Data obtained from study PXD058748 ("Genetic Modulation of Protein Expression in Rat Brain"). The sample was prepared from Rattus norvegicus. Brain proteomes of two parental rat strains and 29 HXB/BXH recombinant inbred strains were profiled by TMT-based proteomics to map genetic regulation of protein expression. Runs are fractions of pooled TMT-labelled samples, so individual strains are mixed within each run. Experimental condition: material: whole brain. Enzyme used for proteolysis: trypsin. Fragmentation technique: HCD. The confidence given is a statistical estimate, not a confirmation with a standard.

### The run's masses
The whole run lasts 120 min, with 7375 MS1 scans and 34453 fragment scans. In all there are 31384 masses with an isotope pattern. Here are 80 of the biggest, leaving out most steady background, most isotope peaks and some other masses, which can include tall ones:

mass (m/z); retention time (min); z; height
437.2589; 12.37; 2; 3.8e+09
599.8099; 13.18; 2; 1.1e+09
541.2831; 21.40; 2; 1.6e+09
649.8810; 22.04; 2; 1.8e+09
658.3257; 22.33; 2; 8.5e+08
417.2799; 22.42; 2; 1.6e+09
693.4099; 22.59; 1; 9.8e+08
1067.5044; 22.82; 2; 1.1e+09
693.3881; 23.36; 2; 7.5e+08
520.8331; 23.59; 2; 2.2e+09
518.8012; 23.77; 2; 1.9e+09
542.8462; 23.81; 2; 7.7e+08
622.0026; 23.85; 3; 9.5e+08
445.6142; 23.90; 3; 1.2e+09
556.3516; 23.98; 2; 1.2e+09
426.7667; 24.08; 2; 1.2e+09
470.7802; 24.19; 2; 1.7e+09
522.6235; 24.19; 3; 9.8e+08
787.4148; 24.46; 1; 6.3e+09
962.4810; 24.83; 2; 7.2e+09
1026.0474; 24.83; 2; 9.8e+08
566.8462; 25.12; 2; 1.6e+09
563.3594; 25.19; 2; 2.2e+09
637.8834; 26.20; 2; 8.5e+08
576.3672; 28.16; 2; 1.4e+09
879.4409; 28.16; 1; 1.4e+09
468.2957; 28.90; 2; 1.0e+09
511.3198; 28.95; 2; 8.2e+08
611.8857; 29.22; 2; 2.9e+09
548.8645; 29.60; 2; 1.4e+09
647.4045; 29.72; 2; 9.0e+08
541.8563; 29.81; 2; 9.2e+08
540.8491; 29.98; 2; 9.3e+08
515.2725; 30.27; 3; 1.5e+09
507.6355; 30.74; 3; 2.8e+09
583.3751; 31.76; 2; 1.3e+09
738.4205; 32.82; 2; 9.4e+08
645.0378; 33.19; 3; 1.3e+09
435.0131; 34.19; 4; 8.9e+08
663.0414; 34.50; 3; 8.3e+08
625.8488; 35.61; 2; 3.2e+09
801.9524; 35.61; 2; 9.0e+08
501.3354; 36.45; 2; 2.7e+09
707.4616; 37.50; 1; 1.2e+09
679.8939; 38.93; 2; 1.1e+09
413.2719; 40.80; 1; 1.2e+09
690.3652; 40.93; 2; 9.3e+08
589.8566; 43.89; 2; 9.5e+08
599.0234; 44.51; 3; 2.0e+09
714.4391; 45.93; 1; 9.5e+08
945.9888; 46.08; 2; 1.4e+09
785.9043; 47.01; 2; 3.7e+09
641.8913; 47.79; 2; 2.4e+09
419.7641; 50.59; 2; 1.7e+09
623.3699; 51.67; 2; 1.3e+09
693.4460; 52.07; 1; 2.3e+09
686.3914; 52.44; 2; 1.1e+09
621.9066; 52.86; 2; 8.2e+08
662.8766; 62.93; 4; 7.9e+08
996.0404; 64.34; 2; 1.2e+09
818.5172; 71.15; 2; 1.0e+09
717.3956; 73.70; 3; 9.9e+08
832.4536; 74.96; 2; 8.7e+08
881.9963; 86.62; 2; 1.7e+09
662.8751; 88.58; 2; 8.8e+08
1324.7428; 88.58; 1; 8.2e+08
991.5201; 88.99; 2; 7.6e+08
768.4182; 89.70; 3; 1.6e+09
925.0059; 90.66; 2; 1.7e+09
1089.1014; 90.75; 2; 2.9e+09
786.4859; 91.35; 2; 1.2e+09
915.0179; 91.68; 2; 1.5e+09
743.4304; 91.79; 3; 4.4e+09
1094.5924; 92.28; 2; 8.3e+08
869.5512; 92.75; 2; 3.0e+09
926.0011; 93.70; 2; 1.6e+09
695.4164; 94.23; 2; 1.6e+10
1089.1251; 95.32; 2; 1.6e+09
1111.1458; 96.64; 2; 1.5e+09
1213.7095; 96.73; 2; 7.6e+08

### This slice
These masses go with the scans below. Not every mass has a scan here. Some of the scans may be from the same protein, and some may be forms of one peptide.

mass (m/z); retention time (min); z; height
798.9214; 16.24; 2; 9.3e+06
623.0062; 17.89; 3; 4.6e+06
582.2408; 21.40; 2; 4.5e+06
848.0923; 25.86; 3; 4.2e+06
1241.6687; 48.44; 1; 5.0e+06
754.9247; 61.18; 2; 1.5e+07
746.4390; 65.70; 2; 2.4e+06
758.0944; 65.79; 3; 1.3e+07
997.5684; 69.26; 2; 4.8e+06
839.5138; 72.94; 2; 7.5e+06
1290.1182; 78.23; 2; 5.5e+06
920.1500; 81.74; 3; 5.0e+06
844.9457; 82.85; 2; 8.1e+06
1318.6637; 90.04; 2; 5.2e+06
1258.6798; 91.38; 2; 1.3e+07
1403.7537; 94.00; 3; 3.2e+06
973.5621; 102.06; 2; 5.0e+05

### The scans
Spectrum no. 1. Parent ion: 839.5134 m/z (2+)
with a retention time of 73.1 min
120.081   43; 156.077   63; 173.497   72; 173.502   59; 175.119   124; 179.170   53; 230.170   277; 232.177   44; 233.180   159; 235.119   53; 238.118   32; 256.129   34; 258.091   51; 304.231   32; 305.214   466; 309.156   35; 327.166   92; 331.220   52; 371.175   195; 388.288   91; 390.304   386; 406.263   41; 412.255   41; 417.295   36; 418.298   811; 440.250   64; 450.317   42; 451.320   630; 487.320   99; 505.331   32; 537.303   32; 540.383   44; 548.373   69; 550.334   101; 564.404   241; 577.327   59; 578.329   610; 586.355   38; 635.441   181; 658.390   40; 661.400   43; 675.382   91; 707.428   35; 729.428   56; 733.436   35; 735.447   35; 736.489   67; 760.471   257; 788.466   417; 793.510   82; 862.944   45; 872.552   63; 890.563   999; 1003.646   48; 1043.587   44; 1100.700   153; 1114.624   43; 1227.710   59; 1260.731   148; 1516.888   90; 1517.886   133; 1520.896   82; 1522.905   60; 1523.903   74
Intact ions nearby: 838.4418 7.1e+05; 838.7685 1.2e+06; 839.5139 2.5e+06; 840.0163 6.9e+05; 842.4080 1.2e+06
Possible peptides:
1) [TMTpro]-IC[Carbamidomethyl]PLPGTALK[TMTpro] (99%)
Protein: Integrin subunit alpha V (Itgav, F1LZX9)
Interpreted peaks: 238.118 [internal-PGT-H2O], 256.129 [internal-PGT], 258.091 [internal-C[Carbamidomethyl]P], 305.214 [tag ion], 327.166 [internal-PGTA], 371.175 [internal-C[Carbamidomethyl]PL], 390.304 [a(1)], 418.298 [b(1)], 440.250 [internal-PGTAL], 451.320 [y(1)], 537.303 [internal-PLPGTA], 550.334 [a(2)], 564.404 [y(2)], 578.329 [b(2)], 635.441 [y(3)], 675.382 [b(3)], 736.489 [y(4)], 760.471 [a(4)], 788.466 [b(4)], 793.510 [y(5)], 872.552 [y(6)-H2O], 890.563 [y(6)], 1003.646 [y(7)], 1043.587 [b(7)], 1100.700 [y(8)], 1114.624 [b(8)], 1227.710 [b(9)], 1260.731 [y(9)]

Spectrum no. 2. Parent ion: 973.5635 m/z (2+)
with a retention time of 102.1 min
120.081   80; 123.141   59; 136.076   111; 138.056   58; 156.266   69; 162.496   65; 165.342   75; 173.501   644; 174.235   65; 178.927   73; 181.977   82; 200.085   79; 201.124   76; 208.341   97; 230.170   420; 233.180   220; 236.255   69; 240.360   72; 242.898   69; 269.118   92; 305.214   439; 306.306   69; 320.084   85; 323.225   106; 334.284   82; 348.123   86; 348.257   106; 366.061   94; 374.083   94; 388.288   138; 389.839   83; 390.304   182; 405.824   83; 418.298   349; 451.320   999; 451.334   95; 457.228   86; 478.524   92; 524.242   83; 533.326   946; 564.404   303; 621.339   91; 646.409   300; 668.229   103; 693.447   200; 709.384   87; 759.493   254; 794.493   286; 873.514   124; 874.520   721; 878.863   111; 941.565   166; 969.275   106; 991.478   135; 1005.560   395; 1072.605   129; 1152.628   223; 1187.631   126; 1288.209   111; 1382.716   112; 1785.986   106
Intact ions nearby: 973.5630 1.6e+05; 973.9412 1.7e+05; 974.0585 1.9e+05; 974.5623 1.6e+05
Possible peptides:
1) [TMTpro]-LDILDMFTEIK[TMTpro] (99%)
Protein: Adenylosuccinate synthetase isozyme 2 (Adss2, A6JGD7)
Interpreted peaks: 120.081 [imm. F], 305.214 [tag ion], 390.304 [a(1)], 418.298 [b(1)], 451.320 [y(1)], 457.228 [internal-DILD], 533.326 [b(2)], 564.404 [y(2)], 646.409 [b(3)], 693.447 [y(3)], 759.493 [b(4)], 794.493 [y(4)], 874.520 [b(5)], 941.565 [y(5)], 1005.560 [b(6)], 1072.605 [y(6)], 1152.628 [b(7)], 1187.631 [y(7)], 1382.716 [b(9)]

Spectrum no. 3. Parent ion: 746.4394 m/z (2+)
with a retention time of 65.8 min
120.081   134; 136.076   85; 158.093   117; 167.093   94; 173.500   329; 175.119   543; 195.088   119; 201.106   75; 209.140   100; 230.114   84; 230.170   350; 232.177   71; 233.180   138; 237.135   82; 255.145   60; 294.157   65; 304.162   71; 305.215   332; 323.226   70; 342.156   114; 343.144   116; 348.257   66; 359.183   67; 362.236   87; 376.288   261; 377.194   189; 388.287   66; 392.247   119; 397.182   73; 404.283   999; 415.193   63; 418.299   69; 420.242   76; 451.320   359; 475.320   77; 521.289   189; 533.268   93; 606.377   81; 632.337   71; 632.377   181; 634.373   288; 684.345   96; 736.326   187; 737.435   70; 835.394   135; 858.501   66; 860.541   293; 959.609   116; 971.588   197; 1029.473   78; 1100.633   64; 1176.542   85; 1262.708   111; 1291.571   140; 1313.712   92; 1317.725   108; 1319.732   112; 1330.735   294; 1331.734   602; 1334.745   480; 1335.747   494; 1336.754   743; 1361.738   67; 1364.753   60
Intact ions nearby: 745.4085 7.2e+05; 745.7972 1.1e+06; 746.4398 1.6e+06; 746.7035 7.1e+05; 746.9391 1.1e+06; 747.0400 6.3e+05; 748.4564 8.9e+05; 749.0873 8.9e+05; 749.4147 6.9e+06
Possible peptides:
1) [TMTpro]-SELLLVTQER (99%)
Protein: MORC family CW-type zinc finger 3 (Morc3, A0A096MIX0)
Interpreted peaks: 158.093 [y(1)-NH3], 175.119 [y(1)], 304.162 [y(2)], 305.215 [tag ion], 392.247 [b(1)], 415.193 [y(3)-NH3], 521.289 [b(2)], 533.268 [y(4)], 606.377 [a(3)], 632.337 [y(5)], 634.373 [b(3)], 737.435 [parent-H2O++], 858.501 [y(7)], 860.541 [b(5)], 959.609 [b(6)], 971.588 [y(8)], 1100.633 [y(9)]

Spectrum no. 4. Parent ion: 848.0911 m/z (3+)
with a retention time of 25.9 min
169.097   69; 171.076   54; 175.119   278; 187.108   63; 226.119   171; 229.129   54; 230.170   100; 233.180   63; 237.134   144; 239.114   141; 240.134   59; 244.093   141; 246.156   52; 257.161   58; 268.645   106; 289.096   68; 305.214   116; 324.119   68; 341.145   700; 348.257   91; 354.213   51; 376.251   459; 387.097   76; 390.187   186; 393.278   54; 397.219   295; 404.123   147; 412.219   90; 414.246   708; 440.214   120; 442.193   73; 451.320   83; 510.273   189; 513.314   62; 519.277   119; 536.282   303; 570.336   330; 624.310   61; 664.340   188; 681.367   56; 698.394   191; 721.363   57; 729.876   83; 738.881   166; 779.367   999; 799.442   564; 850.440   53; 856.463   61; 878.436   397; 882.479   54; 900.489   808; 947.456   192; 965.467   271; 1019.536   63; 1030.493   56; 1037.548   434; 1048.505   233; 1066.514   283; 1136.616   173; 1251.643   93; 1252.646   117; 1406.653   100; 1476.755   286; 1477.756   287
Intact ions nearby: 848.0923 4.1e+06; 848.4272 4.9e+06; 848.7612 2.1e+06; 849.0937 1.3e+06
Possible peptides:
1) [TMTpro]-AC[Carbamidomethyl]QDVSTPQDVHTTQGVPAAR (99%)
Protein: Vacuolar protein sorting 13 homolog C (Vps13c, A0A8I5ZMR7)
Interpreted peaks: 169.097 [internal-PA], 175.119 [y(1)], 187.108 [internal-VS], 226.119 [internal-PQ], 229.129 [y(2)-NH3], 237.134 [internal-VH], 239.114 [internal-HT], 240.134 [internal-PAA], 244.093 [internal-QD], 246.156 [y(2)], 257.161 [y(5)++], 289.096 [internal-C[Carbamidomethyl]Q], 305.214 [tag ion], 341.145 [internal-PQD], 348.257 [a(1)], 376.251 [b(1)], 397.219 [y(4)-NH3], 404.123 [internal-C[Carbamidomethyl]QD], 414.246 [y(4)], 440.214 [internal-PQDV], 442.193 [internal-TPQD], 510.273 [y(10)-H2O++], 513.314 [y(5)], 519.277 [y(10)++], 536.282 [b(2)], 570.336 [y(6)], 664.340 [b(3)], 681.367 [y(7)-NH3], 698.394 [y(7)], 729.876 [y(14)-H2O++], 738.881 [y(14)++], 779.367 [b(4)], 799.442 [y(8)], 850.440 [a(5)], 878.436 [b(5)], 882.479 [y(9)-H2O], 900.489 [y(9)], 947.456 [b(6)-H2O], 965.467 [b(6)], 1019.536 [y(10)-H2O], 1037.548 [y(10)], 1048.505 [b(7)-H2O], 1066.514 [b(7)], 1136.616 [y(11)], 1251.643 [y(12)], 1252.646 [y(12) isotope], 1406.653 [b(10)], 1476.755 [y(14)], 1477.756 [y(14) isotope]

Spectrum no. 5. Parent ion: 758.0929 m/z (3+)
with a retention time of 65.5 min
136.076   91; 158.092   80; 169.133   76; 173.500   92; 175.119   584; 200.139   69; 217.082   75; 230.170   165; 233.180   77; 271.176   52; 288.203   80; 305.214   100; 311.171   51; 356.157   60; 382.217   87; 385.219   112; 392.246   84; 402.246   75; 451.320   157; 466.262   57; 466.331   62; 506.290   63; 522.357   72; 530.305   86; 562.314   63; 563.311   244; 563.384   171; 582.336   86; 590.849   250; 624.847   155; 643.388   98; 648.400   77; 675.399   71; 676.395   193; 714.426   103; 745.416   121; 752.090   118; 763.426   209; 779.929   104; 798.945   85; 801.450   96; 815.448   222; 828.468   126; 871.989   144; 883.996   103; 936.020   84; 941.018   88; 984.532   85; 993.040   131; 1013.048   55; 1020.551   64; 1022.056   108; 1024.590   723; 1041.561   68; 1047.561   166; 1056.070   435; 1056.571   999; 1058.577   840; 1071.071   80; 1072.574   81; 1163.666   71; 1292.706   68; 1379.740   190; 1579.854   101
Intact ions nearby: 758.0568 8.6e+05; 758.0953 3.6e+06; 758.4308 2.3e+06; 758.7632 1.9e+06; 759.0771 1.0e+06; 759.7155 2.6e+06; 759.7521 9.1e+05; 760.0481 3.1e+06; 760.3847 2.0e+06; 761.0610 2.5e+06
Possible peptides:
1) [TMTpro]-SNGISISERPVNALQNLR (99%)
Protein: Tubulin-specific chaperone E (Tbce, Q5FVQ9)
Interpreted peaks: 158.092 [y(1)-NH3], 175.119 [y(1)], 217.082 [internal-SE], 271.176 [y(2)-NH3], 288.203 [y(2)], 305.214 [tag ion], 311.171 [internal-PVN], 385.219 [y(3)-NH3], 392.246 [b(1)], 402.246 [y(3)], 506.290 [b(2)], 530.305 [y(4)], 563.311 [b(3)], 582.336 [y(10)-NH3++], 590.849 [y(10)++], 624.847 [b(9)++], 643.388 [y(5)], 648.400 [a(4)], 676.395 [b(4)], 714.426 [y(6)], 745.416 [b(5)-H2O], 752.090 [parent-H2O+++], 763.426 [b(5)], 779.929 [b(12)++], 798.945 [y(14)++], 815.448 [b(13)++], 828.468 [y(7)], 871.989 [b(14)++], 883.996 [y(16)++], 936.020 [b(15)++], 941.018 [y(17)++], 984.532 [b(16)-NH3++], 993.040 [b(16)++], 1024.590 [y(9)], 1163.666 [y(10)-NH3], 1292.706 [y(11)-NH3], 1379.740 [y(12)-NH3], 1579.854 [y(14)-NH3]

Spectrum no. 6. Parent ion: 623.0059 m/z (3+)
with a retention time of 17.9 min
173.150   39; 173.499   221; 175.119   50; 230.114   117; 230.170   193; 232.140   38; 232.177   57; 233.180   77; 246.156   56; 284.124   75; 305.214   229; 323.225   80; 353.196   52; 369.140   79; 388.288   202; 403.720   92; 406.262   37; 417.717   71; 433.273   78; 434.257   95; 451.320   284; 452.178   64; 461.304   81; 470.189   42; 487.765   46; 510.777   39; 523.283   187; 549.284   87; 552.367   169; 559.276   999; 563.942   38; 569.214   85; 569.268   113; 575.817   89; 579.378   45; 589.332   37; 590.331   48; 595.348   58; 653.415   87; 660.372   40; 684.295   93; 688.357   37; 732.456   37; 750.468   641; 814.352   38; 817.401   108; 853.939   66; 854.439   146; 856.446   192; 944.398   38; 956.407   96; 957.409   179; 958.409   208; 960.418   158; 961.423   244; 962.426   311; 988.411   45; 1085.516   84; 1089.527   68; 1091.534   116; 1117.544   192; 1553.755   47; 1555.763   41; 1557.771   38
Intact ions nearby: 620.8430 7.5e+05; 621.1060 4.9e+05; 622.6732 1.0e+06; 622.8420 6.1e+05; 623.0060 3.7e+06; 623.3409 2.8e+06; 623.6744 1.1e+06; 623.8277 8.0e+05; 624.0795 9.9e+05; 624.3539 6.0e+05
Possible peptides:
1) [TMTpro]-EDREPADPTTK[TMTpro] (99%)
Protein: Inositol 1,4,5-trisphosphate-gated calcium channel ITPR3 (Itpr3, Q63269)
Interpreted peaks: 284.124 [internal-PAD], 305.214 [tag ion], 353.196 [b(3)++], 406.262 [a(1)], 417.717 [b(4)++], 434.257 [b(1)], 451.320 [y(1)], 549.284 [b(2)], 552.367 [y(2)], 559.276 [b(7)++], 653.415 [y(3)], 688.357 [b(3)-NH3], 732.456 [y(4)-H2O], 750.468 [y(4)], 817.401 [b(4)-NH3], 1117.544 [b(7)]

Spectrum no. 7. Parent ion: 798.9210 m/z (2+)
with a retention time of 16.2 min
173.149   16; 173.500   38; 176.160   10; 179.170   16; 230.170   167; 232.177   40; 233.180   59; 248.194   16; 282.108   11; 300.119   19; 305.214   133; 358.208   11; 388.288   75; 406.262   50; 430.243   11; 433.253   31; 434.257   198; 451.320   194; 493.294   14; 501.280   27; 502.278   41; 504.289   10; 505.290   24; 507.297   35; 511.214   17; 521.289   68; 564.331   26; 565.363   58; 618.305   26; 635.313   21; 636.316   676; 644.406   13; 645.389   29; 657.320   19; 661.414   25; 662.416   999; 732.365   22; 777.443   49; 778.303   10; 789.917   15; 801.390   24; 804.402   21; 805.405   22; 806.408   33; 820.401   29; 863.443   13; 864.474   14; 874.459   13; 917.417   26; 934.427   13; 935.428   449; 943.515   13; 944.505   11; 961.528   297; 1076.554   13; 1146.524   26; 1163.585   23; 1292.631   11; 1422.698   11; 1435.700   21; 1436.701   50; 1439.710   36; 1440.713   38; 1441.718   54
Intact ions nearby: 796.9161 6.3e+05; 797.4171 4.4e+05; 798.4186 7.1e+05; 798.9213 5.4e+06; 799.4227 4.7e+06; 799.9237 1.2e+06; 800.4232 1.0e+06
Possible peptides:
1) [TMTpro]-ESDPSDPNK[TMTpro] (99%)
Protein: non-specific serine/threonine protein kinase (Srpk2, A0A8I6GM61)
Interpreted peaks: 282.108 [internal-SDP-H2O], 300.119 [internal-SDP], 305.214 [tag ion], 406.262 [a(1)], 434.257 [b(1)], 451.320 [y(1)], 493.294 [a(2)], 511.214 [internal-PSDPN], 521.289 [b(2)], 565.363 [y(2)], 618.305 [b(3)-H2O], 636.316 [b(3)], 644.406 [y(3)-H2O], 645.389 [y(3)-NH3], 662.416 [y(3)], 777.443 [y(4)], 789.917 [parent-H2O++], 820.401 [b(5)], 864.474 [y(5)], 917.417 [b(6)-H2O], 935.428 [b(6)], 943.515 [y(6)-H2O], 944.505 [y(6)-NH3], 961.528 [y(6)], 1076.554 [y(7)], 1146.524 [b(8)], 1163.585 [y(8)]

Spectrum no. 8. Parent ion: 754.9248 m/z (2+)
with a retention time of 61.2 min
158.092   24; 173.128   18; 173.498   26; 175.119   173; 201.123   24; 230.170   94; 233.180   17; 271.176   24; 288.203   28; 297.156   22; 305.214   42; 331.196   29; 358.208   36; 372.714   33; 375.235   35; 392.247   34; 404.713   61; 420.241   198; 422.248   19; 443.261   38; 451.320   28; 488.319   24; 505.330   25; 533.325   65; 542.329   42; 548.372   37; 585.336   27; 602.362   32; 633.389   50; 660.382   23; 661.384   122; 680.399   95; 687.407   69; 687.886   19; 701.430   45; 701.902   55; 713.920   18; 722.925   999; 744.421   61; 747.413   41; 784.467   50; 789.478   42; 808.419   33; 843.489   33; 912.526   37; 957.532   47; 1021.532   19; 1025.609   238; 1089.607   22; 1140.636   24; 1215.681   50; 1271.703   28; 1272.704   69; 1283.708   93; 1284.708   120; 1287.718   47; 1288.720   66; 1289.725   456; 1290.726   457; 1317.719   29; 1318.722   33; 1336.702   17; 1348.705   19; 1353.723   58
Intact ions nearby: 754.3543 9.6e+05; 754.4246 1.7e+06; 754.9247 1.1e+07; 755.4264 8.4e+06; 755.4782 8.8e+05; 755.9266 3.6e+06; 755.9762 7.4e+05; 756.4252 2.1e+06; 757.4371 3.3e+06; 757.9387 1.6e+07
Possible peptides:
1) [TMTpro]-DLQM[Oxidation]VNISLR (99%)
Protein: Prohibitin-2 (Phb2, Q5XIH7)
Interpreted peaks: 158.092 [y(1)-NH3], 175.119 [y(1)], 271.176 [y(2)-NH3], 288.203 [y(2)], 305.214 [tag ion], 358.208 [y(3)-NH3], 375.235 [y(3)], 392.247 [a(1)], 420.241 [b(1)], 488.319 [y(4)], 505.330 [a(2)], 533.325 [b(2)], 585.336 [y(5)-NH3], 602.362 [y(5)], 633.389 [a(3)], 661.384 [b(3)], 701.430 [y(6)], 722.925 [parent-CH4SO++], 744.421 [b(4)-CH4SO], 784.467 [y(7)-CH4SO], 808.419 [b(4)], 843.489 [b(5)-CH4SO], 912.526 [y(8)-CH4SO], 957.532 [b(6)-CH4SO], 1021.532 [b(6)], 1025.609 [y(9)-CH4SO], 1089.607 [y(9)]

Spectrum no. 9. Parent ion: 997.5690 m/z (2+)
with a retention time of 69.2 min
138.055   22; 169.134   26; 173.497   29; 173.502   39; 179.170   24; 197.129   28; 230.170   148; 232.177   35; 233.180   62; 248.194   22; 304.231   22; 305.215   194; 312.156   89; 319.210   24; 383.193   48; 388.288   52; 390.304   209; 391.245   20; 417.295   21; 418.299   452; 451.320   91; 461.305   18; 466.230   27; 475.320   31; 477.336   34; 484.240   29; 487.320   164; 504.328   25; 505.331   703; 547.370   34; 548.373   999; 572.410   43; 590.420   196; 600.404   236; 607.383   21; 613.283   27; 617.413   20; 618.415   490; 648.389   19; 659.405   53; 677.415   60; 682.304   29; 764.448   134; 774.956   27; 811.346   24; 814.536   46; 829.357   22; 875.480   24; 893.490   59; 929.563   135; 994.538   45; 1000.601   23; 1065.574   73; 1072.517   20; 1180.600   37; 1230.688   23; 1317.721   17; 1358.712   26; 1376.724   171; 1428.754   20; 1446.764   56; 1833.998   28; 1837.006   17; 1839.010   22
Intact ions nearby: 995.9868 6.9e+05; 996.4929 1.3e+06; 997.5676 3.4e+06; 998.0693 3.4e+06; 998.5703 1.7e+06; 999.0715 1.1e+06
Possible peptides:
1) [TMTpro]-ISIPVDATESEPK[TMTpro] (99%)
Protein: ARB2 cotranscriptional regulator A (Arb2a, A0A1W2Q630)
Interpreted peaks: 169.134 [internal-PV-CO], 197.129 [internal-PV], 305.215 [tag ion], 312.156 [internal-PVD], 383.193 [internal-PVDA], 390.304 [a(1)], 418.299 [b(1)], 451.320 [y(1)], 477.336 [a(2)], 484.240 [internal-PVDAT], 487.320 [b(2)-H2O], 505.331 [b(2)], 548.373 [y(2)], 590.420 [a(3)], 600.404 [b(3)-H2O], 613.283 [internal-PVDATE], 618.415 [b(3)], 659.405 [y(3)-H2O], 677.415 [y(3)], 764.448 [y(4)], 814.536 [b(5)], 875.480 [y(5)-H2O], 893.490 [y(5)], 929.563 [b(6)], 994.538 [y(6)], 1000.601 [b(7)], 1065.574 [y(7)], 1180.600 [y(8)], 1230.688 [b(9)], 1317.721 [b(10)], 1358.712 [y(10)-H2O], 1376.724 [y(10)], 1428.754 [b(11)-H2O], 1446.764 [b(11)]

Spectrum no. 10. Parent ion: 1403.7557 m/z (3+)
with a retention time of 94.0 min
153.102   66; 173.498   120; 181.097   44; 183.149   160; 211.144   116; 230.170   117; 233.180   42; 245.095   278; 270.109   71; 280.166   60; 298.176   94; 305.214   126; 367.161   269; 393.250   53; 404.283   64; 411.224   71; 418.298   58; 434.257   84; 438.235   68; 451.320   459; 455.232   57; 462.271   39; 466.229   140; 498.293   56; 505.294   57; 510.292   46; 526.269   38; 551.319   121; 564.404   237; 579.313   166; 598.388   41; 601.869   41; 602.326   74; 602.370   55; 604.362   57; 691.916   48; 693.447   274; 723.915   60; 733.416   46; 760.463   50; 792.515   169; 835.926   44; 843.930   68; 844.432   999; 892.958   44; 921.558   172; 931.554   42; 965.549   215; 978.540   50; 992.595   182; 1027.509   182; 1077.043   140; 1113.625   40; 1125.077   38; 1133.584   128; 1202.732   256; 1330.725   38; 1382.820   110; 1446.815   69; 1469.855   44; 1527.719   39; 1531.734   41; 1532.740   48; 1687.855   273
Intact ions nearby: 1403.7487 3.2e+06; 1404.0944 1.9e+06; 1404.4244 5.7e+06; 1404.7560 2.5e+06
Possible peptides:
1) [TMTpro]-EAVRPSAVSEGQGDPPGDVLPISLSPM[Oxidation]PLAEVELK[TMTpro] (99%)
Protein: GRIP1-associated protein 1 (Gripap1, Q9JHZ4)
Interpreted peaks: 183.149 [internal-LP-CO], 211.144 [internal-LP], 245.095 [internal-PM[Oxidation]], 270.109 [internal-GDP], 280.166 [internal-PIS-H2O], 298.176 [internal-PIS], 305.214 [tag ion], 367.161 [internal-GDPP], 411.224 [internal-PLAE], 434.257 [b(1)], 451.320 [y(1)], 455.232 [internal-PM[Oxidation]PL], 466.229 [internal-PPGDV], 498.293 [internal-PISLS], 505.294 [b(2)], 510.292 [internal-PLAEV], 526.269 [internal-PM[Oxidation]PLA], 564.404 [y(2)], 579.313 [internal-PPGDVL], 601.869 [y(8)++], 602.370 [y(8)++ isotope], 604.362 [b(3)], 691.916 [y(10)-CH4SO++], 693.447 [y(3)], 723.915 [y(10)++], 760.463 [b(4)], 792.515 [y(4)], 835.926 [b(14)-NH3++], 844.432 [b(14)++], 892.958 [b(15)++], 921.558 [y(5)], 992.595 [y(6)], 1027.509 [b(18)++], 1077.043 [b(19)++], 1125.077 [b(20)-NH3++], 1133.584 [b(20)++], 1202.732 [y(8)], 1330.725 [b(10)], 1382.820 [y(10)-CH4SO], 1446.815 [y(10)], 1469.855 [y(11)-CH4SO], 1687.855 [b(14)]

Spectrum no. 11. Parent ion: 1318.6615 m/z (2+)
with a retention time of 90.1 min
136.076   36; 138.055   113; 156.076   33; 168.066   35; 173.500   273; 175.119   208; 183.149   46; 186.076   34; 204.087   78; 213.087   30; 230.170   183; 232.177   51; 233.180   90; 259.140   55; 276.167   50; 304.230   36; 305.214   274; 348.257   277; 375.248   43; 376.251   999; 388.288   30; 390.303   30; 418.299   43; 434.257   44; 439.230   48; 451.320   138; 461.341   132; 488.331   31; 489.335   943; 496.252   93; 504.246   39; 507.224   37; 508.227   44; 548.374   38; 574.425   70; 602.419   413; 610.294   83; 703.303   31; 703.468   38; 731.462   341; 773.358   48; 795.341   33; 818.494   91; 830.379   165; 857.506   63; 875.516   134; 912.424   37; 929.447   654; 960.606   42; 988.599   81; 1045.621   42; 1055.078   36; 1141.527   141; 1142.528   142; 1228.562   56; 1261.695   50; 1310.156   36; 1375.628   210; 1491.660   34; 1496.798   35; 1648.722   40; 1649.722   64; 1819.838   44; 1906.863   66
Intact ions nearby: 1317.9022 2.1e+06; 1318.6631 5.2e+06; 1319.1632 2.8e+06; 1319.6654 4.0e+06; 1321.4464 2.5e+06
Possible peptides:
1) [TMTpro]-ALIESGLGTDFSPDVGYNGYTR (99%)
Protein: Presequence protease, mitochondrial (Pitrm1, A0A0G2K6D5)
Interpreted peaks: 136.076 [imm. Y], 175.119 [y(1)], 213.087 [internal-PD], 259.140 [y(2)-NH3], 276.167 [y(2)], 305.214 [tag ion], 348.257 [a(1)], 376.251 [b(1)], 439.230 [y(3)], 461.341 [a(2)], 489.335 [b(2)], 496.252 [y(4)], 574.425 [a(3)], 602.419 [b(3)], 610.294 [y(5)], 703.468 [a(4)], 731.462 [b(4)], 773.358 [y(6)], 818.494 [b(5)], 830.379 [y(7)], 857.506 [b(6)-H2O], 875.516 [b(6)], 912.424 [y(8)-NH3], 929.447 [y(8)], 960.606 [a(7)], 988.599 [b(7)], 1045.621 [b(8)], 1141.527 [y(10)], 1142.528 [y(10) isotope], 1228.562 [y(11)], 1261.695 [b(10)], 1310.156 [parent-NH3++], 1375.628 [y(12)], 1648.722 [y(15)], 1649.722 [y(15) isotope]

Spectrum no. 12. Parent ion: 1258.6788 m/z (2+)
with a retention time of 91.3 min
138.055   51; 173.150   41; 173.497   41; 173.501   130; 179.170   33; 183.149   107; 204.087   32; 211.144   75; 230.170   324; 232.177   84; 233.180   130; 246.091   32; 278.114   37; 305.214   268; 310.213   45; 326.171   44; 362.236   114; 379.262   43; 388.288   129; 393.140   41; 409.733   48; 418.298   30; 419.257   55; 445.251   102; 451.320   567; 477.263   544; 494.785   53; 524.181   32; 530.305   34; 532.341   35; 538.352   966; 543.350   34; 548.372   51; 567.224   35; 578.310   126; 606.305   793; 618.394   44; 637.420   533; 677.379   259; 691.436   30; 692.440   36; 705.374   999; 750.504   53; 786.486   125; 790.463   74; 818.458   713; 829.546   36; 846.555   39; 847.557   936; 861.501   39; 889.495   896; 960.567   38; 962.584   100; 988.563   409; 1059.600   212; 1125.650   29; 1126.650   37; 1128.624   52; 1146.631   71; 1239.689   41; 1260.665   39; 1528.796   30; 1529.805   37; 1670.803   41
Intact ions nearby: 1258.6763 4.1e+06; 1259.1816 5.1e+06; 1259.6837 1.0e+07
Possible peptides:
1) [TMTpro]-GDEVIAVASMNYDPIVSK[TMTpro] (99%)
Protein: Apoptosis-inducing factor 3 (Aifm3, D3ZF03)
Interpreted peaks: 183.149 [internal-PI-CO], 211.144 [internal-PI], 246.091 [internal-MN], 278.114 [internal-NY], 305.214 [tag ion], 310.213 [internal-PIV], 326.171 [internal-DPI], 362.236 [b(1)], 393.140 [internal-NYD], 451.320 [y(1)], 477.263 [b(2)], 524.181 [internal-MNYD], 538.352 [y(2)], 578.310 [a(3)], 606.305 [b(3)], 637.420 [y(3)], 677.379 [a(4)], 705.374 [b(4)], 750.504 [y(4)], 790.463 [a(5)], 818.458 [b(5)], 829.546 [y(5)-H2O], 847.557 [y(5)], 861.501 [a(6)], 889.495 [b(6)], 960.567 [a(7)], 962.584 [y(6)], 988.563 [b(7)], 1059.600 [b(8)], 1125.650 [y(7)], 1126.650 [y(7) isotope], 1128.624 [b(9)-H2O], 1146.631 [b(9)], 1239.689 [y(8)], 1528.796 [y(11)], 1529.805 [y(11) isotope]

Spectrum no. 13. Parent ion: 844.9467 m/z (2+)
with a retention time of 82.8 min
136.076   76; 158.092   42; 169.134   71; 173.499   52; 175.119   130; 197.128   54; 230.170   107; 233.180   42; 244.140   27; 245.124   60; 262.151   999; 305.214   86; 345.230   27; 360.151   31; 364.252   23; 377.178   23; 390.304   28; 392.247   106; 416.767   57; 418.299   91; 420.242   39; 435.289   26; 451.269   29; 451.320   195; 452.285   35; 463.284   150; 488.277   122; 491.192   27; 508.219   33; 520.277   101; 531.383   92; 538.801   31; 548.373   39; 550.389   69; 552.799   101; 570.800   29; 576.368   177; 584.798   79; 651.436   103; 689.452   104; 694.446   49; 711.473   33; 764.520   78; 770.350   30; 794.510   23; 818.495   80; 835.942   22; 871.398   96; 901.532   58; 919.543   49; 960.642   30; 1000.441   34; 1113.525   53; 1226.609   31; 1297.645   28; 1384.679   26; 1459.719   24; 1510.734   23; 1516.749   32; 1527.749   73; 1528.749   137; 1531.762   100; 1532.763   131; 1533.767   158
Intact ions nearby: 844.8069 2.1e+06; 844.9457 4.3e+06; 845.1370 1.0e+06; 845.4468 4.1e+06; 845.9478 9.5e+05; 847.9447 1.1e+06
Possible peptides:
1) [TMTpro]-SAIIETYVMDSR (99%)
Protein: GRIP1-associated protein 1 (Gripap1, Q9JHZ4)
Interpreted peaks: 136.076 [imm. Y], 158.092 [y(1)-NH3], 175.119 [y(1)], 244.140 [y(2)-H2O], 245.124 [y(2)-NH3], 262.151 [y(2)], 305.214 [tag ion], 360.151 [y(3)-NH3], 364.252 [a(1)], 377.178 [y(3)], 392.247 [b(1)], 435.289 [a(2)], 463.284 [b(2)], 491.192 [y(4)-NH3], 508.219 [y(4)], 548.373 [a(3)], 576.368 [b(3)], 689.452 [b(4)], 770.350 [y(6)], 818.495 [b(5)], 835.942 [parent-H2O++], 871.398 [y(7)], 901.532 [b(6)-H2O], 919.543 [b(6)], 1000.441 [y(8)], 1113.525 [y(9)], 1226.609 [y(10)], 1297.645 [y(11)]

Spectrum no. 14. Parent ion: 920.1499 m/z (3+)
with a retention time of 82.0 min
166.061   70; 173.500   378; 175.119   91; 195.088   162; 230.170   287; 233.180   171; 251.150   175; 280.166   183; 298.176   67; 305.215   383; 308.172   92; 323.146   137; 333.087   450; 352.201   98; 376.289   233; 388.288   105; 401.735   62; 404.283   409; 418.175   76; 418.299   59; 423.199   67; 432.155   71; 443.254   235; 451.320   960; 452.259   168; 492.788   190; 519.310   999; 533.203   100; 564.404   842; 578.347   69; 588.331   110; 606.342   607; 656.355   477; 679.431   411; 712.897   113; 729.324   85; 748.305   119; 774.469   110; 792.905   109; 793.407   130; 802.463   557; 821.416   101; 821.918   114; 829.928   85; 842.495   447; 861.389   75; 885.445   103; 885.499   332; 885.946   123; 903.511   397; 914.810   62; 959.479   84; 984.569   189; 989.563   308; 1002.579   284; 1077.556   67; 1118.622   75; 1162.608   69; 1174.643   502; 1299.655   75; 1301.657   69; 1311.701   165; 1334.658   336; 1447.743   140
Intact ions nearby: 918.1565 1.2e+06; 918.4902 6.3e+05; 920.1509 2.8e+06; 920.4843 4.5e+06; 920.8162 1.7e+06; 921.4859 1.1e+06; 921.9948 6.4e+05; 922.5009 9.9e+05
Possible peptides:
1) [TMTpro]-VDSPVTVC[Carbamidomethyl]GDIHGQFYDLK[TMTpro] (99%)
Protein: Serine/threonine-protein phosphatase 4 catalytic subunit (Ppp4c, Q5BJ92)
Interpreted peaks: 195.088 [internal-HG], 251.150 [internal-IH], 280.166 [internal-PVT-H2O], 298.176 [internal-PVT], 305.215 [tag ion], 308.172 [internal-IHG], 323.146 [internal-HGQ], 333.087 [internal-C[Carbamidomethyl]GD], 376.289 [a(1)], 404.283 [b(1)], 418.175 [internal-TVC[Carbamidomethyl]G], 423.199 [internal-GDIH], 432.155 [internal-VC[Carbamidomethyl]GD], 451.320 [y(1)], 519.310 [b(2)], 564.404 [y(2)], 578.347 [a(3)], 588.331 [b(3)-H2O], 606.342 [b(3)], 656.355 [y(8)++], 679.431 [y(3)], 712.897 [y(9)++], 774.469 [a(5)], 792.905 [b(12)++], 793.407 [b(12)++ isotope], 802.463 [b(5)], 821.416 [b(13)++], 821.918 [b(13)++ isotope], 842.495 [y(4)], 885.445 [b(14)++], 885.499 [b(6)-H2O], 885.946 [b(14)++ isotope], 903.511 [b(6)], 984.569 [b(7)-H2O], 989.563 [y(5)], 1002.579 [b(7)], 1162.608 [b(8)], 1174.643 [y(7)], 1311.701 [y(8)], 1334.658 [b(10)], 1447.743 [b(11)]

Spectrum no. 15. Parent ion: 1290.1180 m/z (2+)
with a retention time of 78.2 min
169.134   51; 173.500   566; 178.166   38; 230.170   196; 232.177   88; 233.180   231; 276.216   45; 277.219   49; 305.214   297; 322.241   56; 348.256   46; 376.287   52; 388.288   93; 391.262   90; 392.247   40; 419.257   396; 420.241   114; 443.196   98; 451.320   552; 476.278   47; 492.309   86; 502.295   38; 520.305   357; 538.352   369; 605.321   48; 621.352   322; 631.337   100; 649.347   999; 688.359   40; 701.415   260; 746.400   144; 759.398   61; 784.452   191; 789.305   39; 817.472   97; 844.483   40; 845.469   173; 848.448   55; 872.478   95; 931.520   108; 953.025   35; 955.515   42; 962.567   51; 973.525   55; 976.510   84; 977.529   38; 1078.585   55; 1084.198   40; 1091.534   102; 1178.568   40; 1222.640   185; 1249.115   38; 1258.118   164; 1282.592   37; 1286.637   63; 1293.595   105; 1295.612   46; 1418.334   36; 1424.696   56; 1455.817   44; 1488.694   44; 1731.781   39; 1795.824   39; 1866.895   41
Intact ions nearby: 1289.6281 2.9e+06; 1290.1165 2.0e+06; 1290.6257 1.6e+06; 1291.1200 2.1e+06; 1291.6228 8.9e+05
Possible peptides:
1) [TMTpro]-NTEPVMDSDGSFFM[Oxidation]YSK[TMTpro] (99%)
Protein: Ig gamma-2B chain C region (Igh-1a, P20761)
Interpreted peaks: 305.214 [tag ion], 391.262 [a(1)], 419.257 [b(1)], 443.196 [internal-PVMD], 451.320 [y(1)], 492.309 [a(2)], 502.295 [b(2)-H2O], 520.305 [b(2)], 538.352 [y(2)], 621.352 [a(3)], 631.337 [b(3)-H2O], 649.347 [b(3)], 701.415 [y(3)], 746.400 [b(4)], 784.452 [y(4)-CH4SO], 817.472 [a(5)], 845.469 [b(5)], 848.448 [y(4)], 931.520 [y(5)-CH4SO], 976.510 [b(6)], 1078.585 [y(6)-CH4SO], 1091.534 [b(7)], 1178.568 [b(8)], 1222.640 [y(8)-CH4SO], 1258.118 [parent-CH4SO++], 1286.637 [y(8)], 1293.595 [b(9)], 1424.696 [y(10)-CH4SO], 1488.694 [y(10)], 1731.781 [b(13)], 1866.895 [y(14)-CH4SO]

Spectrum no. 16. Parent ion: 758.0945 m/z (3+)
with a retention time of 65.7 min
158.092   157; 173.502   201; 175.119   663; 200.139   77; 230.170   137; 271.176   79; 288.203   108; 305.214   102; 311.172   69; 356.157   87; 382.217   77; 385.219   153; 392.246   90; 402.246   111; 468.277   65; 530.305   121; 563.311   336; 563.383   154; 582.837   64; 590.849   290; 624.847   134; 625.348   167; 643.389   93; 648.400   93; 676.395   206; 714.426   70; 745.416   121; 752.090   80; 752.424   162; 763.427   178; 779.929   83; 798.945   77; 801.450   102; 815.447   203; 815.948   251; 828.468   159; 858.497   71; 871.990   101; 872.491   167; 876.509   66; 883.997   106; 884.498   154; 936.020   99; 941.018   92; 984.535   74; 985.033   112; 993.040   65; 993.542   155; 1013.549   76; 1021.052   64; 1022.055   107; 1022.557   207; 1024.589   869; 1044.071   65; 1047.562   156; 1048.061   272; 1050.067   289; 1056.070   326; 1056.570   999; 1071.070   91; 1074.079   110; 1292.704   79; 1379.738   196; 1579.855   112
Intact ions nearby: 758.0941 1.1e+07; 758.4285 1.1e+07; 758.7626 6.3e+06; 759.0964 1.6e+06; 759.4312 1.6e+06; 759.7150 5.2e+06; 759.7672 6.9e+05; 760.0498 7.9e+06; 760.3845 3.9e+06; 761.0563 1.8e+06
Same precursor as scan 5 and at about the same time. Recurring here: that scan's y(5), y(6), y(7), y(9), y(10)++, y(14)++, y(16)++ and y(17)++.
Possible peptides:
1) [TMTpro]-SNGISISERPVNALQNLR (99%)
Protein: Tubulin-specific chaperone E (Tbce, Q5FVQ9)
Interpreted peaks: 158.092 [y(1)-NH3], 175.119 [y(1)], 271.176 [y(2)-NH3], 288.203 [y(2)], 305.214 [tag ion], 311.172 [internal-PVN], 385.219 [y(3)-NH3], 392.246 [b(1)], 402.246 [y(3)], 530.305 [y(4)], 563.311 [b(3)], 590.849 [y(10)++], 624.847 [b(9)++], 625.348 [b(9)++ isotope], 643.389 [y(5)], 648.400 [a(4)], 676.395 [b(4)], 714.426 [y(6)], 745.416 [b(5)-H2O], 752.090 [parent-H2O+++], 752.424 [parent-NH3+++], 763.427 [b(5)], 779.929 [b(12)++], 798.945 [y(14)++], 815.447 [b(13)++], 815.948 [b(13)++ isotope], 828.468 [y(7)], 858.497 [b(6)-H2O], 871.990 [b(14)++], 872.491 [b(14)++ isotope], 876.509 [b(6)], 883.997 [y(16)++], 884.498 [y(16)++ isotope], 936.020 [b(15)++], 941.018 [y(17)++], 984.535 [b(16)-NH3++], 985.033 [b(16)-NH3++ isotope], 993.040 [b(16)++], 1024.589 [y(9)], 1292.704 [y(11)-NH3], 1379.738 [y(12)-NH3], 1579.855 [y(14)-NH3]

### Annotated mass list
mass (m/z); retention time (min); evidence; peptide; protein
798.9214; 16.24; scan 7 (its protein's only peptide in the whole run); [TMTpro]-ESDPSDPNK[TMTpro]; Srpk2 (rests on one peptide)
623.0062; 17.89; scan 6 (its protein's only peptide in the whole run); [TMTpro]-EDREPADPTTK[TMTpro]; Itpr3 (rests on one peptide)
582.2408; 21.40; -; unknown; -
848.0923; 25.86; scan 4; [TMTpro]-AC[Carbamidomethyl]QDVSTPQDVHTTQGVPAAR; Vps13c
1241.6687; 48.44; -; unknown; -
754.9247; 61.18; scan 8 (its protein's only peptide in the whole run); [TMTpro]-DLQM[Oxidation]VNISLR; Phb2 (rests on one peptide)
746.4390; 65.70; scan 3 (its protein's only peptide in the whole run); [TMTpro]-SELLLVTQER; Morc3 (rests on one peptide)
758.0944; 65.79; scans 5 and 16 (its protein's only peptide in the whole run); [TMTpro]-SNGISISERPVNALQNLR; Tbce (rests on one peptide)
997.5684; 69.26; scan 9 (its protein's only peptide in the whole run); [TMTpro]-ISIPVDATESEPK[TMTpro]; Arb2a (rests on one peptide)
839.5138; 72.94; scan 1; [TMTpro]-IC[Carbamidomethyl]PLPGTALK[TMTpro]; Itgav
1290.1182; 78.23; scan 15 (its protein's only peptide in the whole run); [TMTpro]-NTEPVMDSDGSFFM[Oxidation]YSK[TMTpro]; Igh-1a (rests on one peptide)
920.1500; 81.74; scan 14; [TMTpro]-VDSPVTVC[Carbamidomethyl]GDIHGQFYDLK[TMTpro]; Ppp4c
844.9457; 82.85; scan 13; [TMTpro]-SAIIETYVMDSR; Gripap1
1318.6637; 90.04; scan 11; [TMTpro]-ALIESGLGTDFSPDVGYNGYTR; Pitrm1
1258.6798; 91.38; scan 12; [TMTpro]-GDEVIAVASMNYDPIVSK[TMTpro]; Aifm3
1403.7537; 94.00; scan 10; [TMTpro]-EAVRPSAVSEGQGDPPGDVLPISLSPM[Oxidation]PLAEVELK[TMTpro]; Gripap1
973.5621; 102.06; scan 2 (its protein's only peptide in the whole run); [TMTpro]-LDILDMFTEIK[TMTpro]; Adss2 (rests on one peptide)

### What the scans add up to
- Scans 10 and 13: 2 peptides of GRIP1-associated protein 1 (Gripap1, Q9JHZ4). These scans cover residues 157-191 and 743-754 of its 837 residues.